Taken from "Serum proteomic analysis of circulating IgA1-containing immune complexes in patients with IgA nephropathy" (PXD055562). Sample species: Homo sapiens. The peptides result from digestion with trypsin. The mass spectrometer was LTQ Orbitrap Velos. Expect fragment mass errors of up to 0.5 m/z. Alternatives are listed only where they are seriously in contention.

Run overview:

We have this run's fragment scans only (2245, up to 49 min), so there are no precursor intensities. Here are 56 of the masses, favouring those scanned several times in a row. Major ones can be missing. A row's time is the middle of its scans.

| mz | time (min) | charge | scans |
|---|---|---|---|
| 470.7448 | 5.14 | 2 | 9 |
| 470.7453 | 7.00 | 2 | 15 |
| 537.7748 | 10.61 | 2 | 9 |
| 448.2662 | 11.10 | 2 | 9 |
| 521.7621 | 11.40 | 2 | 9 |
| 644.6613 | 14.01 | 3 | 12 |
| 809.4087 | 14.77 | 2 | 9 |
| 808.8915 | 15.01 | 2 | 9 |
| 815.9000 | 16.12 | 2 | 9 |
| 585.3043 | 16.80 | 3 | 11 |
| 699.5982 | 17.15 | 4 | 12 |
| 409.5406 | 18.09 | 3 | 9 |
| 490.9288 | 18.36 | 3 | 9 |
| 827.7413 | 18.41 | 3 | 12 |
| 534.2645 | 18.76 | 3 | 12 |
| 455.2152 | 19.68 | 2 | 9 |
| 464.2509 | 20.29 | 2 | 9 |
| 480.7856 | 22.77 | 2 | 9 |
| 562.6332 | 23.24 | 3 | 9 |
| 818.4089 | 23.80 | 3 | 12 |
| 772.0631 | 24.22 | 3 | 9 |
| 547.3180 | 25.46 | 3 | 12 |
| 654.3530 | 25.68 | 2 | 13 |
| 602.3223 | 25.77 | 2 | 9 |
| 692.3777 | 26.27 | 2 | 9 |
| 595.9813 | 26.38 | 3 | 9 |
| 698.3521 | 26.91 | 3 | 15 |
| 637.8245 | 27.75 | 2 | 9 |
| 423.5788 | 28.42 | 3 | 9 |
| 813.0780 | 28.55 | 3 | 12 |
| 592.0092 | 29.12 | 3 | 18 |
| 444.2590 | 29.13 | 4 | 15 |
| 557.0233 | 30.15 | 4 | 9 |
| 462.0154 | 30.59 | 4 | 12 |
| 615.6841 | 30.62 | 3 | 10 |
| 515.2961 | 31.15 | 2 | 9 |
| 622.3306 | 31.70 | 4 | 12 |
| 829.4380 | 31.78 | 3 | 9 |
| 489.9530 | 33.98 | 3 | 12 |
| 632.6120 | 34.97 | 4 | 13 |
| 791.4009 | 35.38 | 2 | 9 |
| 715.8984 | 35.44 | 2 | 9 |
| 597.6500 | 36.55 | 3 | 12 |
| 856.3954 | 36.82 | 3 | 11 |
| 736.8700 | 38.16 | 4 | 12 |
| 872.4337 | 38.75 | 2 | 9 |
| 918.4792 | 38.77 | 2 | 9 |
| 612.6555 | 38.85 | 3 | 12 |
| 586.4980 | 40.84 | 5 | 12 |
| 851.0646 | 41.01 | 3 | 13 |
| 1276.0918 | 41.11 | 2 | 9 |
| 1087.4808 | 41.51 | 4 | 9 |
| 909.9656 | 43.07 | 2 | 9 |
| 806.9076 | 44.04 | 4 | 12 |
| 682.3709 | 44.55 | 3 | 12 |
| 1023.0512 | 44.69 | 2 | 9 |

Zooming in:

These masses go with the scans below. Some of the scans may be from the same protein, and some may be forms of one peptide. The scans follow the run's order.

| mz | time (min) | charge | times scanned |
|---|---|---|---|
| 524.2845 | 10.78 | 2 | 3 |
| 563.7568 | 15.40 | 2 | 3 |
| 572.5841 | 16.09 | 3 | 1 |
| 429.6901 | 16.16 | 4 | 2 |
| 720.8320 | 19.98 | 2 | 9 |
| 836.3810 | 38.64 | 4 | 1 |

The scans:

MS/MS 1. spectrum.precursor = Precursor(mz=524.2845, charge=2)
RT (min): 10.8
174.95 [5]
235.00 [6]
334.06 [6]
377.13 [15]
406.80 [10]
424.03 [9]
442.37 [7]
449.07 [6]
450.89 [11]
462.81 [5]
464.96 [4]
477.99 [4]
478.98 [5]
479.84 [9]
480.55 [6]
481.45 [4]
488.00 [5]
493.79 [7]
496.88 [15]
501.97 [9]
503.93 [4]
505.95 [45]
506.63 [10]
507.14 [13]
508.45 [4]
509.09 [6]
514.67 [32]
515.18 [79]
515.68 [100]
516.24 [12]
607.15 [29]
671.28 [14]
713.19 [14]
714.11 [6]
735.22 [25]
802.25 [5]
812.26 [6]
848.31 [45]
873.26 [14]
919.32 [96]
Peptide matches:
1. KALQTEMAR | almost certain, 99%
Source protein: Mannose-binding protein C (MBL2, P11226)
Fragment ions: 174.95: y1 | 377.13: y3 | 505.95: y4 | 515.18: parent-H2O^2+ | 607.15: y5 | 671.28: b6 | 735.22: y6 | 802.25: b7 | 848.31: y7 | 873.26: b8 | 919.32: y8

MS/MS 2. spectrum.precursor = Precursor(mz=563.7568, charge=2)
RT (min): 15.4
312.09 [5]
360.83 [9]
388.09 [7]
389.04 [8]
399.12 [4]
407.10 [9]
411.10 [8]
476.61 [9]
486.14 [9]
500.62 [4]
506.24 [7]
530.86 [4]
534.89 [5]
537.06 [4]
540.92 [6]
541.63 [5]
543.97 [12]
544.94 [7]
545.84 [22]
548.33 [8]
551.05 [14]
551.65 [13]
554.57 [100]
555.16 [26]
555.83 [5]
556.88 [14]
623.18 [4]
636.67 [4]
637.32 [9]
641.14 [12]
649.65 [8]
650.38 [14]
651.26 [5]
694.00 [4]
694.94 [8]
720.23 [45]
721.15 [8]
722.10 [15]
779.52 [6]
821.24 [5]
Peptide matches:
1. SSMTPHSHSR | almost certain, 99%
Source protein: Apolipoprotein(a) (LPA, P08519)
Fragment ions: 360.83: y6^2+ | 389.04: b4-H2O | 399.12: y3 | 407.10: b4 | 411.10: y7^2+ | 476.61: y8^2+ or b9^2+ | 486.14: y4 | 554.57: parent-H2O^2+ | 641.14: b6 | 720.23: y6 | 721.15: y6 isotope | 821.24: y7

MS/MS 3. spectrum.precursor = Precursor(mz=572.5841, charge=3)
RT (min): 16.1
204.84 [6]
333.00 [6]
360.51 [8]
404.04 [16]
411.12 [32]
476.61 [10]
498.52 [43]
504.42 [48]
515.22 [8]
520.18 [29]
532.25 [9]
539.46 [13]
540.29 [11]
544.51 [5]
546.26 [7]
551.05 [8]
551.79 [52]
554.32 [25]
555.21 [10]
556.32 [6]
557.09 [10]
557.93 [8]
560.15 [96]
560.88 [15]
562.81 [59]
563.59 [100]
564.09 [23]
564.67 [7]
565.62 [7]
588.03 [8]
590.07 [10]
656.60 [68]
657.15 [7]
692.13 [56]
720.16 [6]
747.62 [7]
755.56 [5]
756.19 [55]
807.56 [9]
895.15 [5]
Peptide matches:
1. TCQAWSSMTPHSHSR | almost certain, 99%
Source protein: Apolipoprotein(a) (LPA, P08519)
Fragment ions: 333.00: b3 | 404.04: b4 | 411.12: y7^2+ | 476.61: y8^2+ | 498.52: b9^2+ | 520.18: y9^2+ | 563.59: y10^2+ | 590.07: b5 | 656.60: y11^2+ | 692.13: y12^2+ | 720.16: y6 | 756.19: y13^2+ | 895.15: b8

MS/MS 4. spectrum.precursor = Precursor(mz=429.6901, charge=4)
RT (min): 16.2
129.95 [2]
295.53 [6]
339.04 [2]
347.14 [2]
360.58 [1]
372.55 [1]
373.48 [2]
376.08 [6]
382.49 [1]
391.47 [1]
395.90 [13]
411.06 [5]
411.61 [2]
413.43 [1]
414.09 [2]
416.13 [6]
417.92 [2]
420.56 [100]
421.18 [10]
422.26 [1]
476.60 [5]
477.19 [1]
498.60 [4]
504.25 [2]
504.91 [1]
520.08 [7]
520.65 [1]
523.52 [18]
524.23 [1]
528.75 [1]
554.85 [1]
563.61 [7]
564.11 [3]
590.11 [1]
Peptide matches:
1. TCQAWSSMTPHSHSR | highly likely, 90%
Source protein: Apolipoprotein(a) (LPA, P08519)
Fragment ions: 476.60: y8^2+

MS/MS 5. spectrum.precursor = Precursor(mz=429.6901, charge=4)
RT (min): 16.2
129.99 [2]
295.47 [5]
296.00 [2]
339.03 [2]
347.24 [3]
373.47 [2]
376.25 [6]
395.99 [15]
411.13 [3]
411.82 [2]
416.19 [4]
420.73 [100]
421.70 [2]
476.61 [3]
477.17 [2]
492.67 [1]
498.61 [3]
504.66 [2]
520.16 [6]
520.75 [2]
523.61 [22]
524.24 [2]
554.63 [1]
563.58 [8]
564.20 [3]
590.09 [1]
The same neutral mass as scan 3, in a different charge state and at about the same time. Recurring here: that scan's y7^2+, y8^2+ and y9^2+.
Peptide matches:
1. TCQAWSSMTPHSHSR | highly likely, 90%
Source protein: Apolipoprotein(a) (LPA, P08519)
Fragment ions: 411.13: y7^2+ | 476.61: y8^2+ | 520.16: y9^2+

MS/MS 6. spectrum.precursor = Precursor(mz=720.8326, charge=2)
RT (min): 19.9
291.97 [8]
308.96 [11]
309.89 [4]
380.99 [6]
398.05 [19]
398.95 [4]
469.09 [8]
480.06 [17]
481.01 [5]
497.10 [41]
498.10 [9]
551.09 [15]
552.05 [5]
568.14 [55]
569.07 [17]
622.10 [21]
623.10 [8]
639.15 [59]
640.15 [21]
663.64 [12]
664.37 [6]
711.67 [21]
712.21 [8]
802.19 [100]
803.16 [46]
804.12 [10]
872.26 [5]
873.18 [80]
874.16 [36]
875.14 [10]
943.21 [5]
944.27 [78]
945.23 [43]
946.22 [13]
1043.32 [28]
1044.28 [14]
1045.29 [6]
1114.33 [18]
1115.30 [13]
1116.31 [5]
Peptide matches:
1. NPDAVAAPYCYTR | almost certain, 99%
Source protein: Apolipoprotein(a) (LPA, P08519)
Fragment ions: 308.96: b3-H2O | 380.99: b4-NH3 | 398.05: b4 | 398.95: b4 isotope | 469.09: a5 | 480.06: b5-NH3 | 481.01: b5-NH3 isotope | 497.10: b5 | 498.10: b5 isotope | 551.09: b6-NH3 | 552.05: b6-NH3 isotope | 568.14: b6 | 569.07: b6 isotope | 622.10: b7-NH3 | 623.10: b7-NH3 isotope | 639.15: b7 | 640.15: b7 isotope | 663.64: y12^2+ | 711.67: parent-H2O^2+ | 802.19: y6 | 803.16: y6 isotope | 873.18: y7 | 874.16: y7 isotope | 944.27: y8 | 945.23: y8 isotope | 1043.32: y9 | 1044.28: y9 isotope | 1114.33: y10 | 1115.30: y10 isotope

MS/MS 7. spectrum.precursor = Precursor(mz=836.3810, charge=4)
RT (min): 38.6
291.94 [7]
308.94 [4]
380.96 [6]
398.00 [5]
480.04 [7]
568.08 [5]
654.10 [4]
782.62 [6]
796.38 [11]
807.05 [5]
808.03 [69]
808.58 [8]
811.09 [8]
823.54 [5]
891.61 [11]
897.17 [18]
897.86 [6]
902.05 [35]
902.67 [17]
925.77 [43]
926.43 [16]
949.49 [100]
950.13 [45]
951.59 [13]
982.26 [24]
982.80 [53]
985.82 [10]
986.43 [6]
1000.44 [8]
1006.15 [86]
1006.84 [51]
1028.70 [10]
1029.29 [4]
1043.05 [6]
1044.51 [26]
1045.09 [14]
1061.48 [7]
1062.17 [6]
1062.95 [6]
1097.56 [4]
Peptide matches:
1. TPEYYPNAGLIM[Oxidation]NYCRNPDAVAAPYCYTR | about even, 60%
Source protein: Apolipoprotein(a) (LPA, P08519), if the peptide is right
Fragment ions: 897.17: y24^3+ | 926.43: y8-H2O | 951.59: y25^3+ | 1006.15: y26^3+ | 1097.56: y10-NH3

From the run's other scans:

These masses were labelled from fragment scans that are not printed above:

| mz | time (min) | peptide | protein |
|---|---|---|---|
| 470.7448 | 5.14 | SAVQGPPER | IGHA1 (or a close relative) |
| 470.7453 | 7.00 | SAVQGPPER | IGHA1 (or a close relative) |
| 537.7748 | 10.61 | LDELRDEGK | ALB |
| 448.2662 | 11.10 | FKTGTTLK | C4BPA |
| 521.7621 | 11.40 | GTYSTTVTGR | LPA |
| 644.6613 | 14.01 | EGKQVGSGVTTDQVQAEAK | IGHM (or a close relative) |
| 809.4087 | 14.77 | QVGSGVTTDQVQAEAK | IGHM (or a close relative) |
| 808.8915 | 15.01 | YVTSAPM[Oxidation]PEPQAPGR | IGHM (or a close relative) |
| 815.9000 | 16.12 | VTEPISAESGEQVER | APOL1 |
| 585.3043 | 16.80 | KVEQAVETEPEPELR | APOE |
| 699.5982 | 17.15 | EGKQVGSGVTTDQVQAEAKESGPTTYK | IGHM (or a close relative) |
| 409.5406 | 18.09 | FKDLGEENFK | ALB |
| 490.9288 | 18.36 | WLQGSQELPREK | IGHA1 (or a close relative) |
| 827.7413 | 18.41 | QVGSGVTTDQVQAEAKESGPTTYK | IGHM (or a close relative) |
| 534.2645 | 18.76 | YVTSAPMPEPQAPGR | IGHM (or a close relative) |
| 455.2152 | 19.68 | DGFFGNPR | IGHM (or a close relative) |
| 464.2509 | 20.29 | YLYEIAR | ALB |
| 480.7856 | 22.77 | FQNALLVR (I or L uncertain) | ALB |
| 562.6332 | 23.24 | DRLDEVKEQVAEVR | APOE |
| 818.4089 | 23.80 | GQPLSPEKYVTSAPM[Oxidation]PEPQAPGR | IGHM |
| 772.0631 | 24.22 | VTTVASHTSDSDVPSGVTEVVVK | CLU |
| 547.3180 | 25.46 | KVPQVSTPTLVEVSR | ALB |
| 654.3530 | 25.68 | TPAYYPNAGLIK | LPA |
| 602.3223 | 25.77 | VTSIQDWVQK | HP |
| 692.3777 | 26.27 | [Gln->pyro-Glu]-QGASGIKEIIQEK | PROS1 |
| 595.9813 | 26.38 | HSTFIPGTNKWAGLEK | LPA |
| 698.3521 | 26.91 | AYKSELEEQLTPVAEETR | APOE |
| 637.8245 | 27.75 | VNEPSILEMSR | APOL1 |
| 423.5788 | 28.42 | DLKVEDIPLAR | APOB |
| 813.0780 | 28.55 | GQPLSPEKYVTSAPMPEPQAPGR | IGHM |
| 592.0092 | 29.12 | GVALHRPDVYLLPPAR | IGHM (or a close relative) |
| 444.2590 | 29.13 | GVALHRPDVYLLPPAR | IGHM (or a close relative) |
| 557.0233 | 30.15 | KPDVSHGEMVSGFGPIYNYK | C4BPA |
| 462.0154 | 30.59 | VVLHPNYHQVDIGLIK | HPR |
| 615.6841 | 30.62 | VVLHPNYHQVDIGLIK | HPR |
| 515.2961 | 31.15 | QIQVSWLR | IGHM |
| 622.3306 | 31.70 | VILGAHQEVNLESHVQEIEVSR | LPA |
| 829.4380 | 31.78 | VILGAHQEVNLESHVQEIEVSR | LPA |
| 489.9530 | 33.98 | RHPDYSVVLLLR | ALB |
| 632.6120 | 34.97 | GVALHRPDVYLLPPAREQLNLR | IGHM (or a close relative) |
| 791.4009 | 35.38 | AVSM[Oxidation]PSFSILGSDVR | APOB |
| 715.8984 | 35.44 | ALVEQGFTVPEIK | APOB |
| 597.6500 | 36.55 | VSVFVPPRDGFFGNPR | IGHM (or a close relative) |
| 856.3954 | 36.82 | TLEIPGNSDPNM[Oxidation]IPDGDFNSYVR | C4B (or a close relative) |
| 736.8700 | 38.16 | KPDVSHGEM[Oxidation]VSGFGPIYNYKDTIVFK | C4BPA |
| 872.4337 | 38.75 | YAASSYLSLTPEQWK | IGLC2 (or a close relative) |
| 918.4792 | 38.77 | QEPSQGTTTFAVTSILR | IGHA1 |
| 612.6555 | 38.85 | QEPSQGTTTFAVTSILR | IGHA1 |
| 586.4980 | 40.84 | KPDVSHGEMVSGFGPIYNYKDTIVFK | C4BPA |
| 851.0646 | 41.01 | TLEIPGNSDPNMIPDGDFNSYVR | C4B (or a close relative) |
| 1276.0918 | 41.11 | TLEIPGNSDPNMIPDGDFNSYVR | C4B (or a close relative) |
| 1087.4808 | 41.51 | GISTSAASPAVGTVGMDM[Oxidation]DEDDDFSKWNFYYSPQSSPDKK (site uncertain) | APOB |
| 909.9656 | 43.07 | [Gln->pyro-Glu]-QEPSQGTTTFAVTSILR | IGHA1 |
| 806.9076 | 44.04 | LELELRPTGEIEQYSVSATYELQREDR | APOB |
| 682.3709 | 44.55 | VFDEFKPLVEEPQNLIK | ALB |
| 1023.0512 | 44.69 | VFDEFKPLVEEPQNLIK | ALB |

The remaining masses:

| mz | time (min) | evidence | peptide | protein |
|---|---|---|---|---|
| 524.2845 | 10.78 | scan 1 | KALQTEMAR | MBL2 |
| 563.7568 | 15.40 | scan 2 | SSMTPHSHSR | LPA |
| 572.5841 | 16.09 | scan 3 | TCQAWSSMTPHSHSR | LPA |
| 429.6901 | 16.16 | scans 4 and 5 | TCQAWSSMTPHSHSR | LPA |
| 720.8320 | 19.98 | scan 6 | NPDAVAAPYCYTR | LPA |
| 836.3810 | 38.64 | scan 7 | TPEYYPNAGLIM[Oxidation]NYCRNPDAVAAPYCYTR (uncertain) | LPA, if the peptide is right |

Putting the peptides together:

- Scans 2, 3, 4, 5 and 6: 3 peptides of Apolipoprotein(a) (LPA, P08519). These scans cover residues 79-91 and 162-176 of its 2040 residues. Scan 7 may belong here too.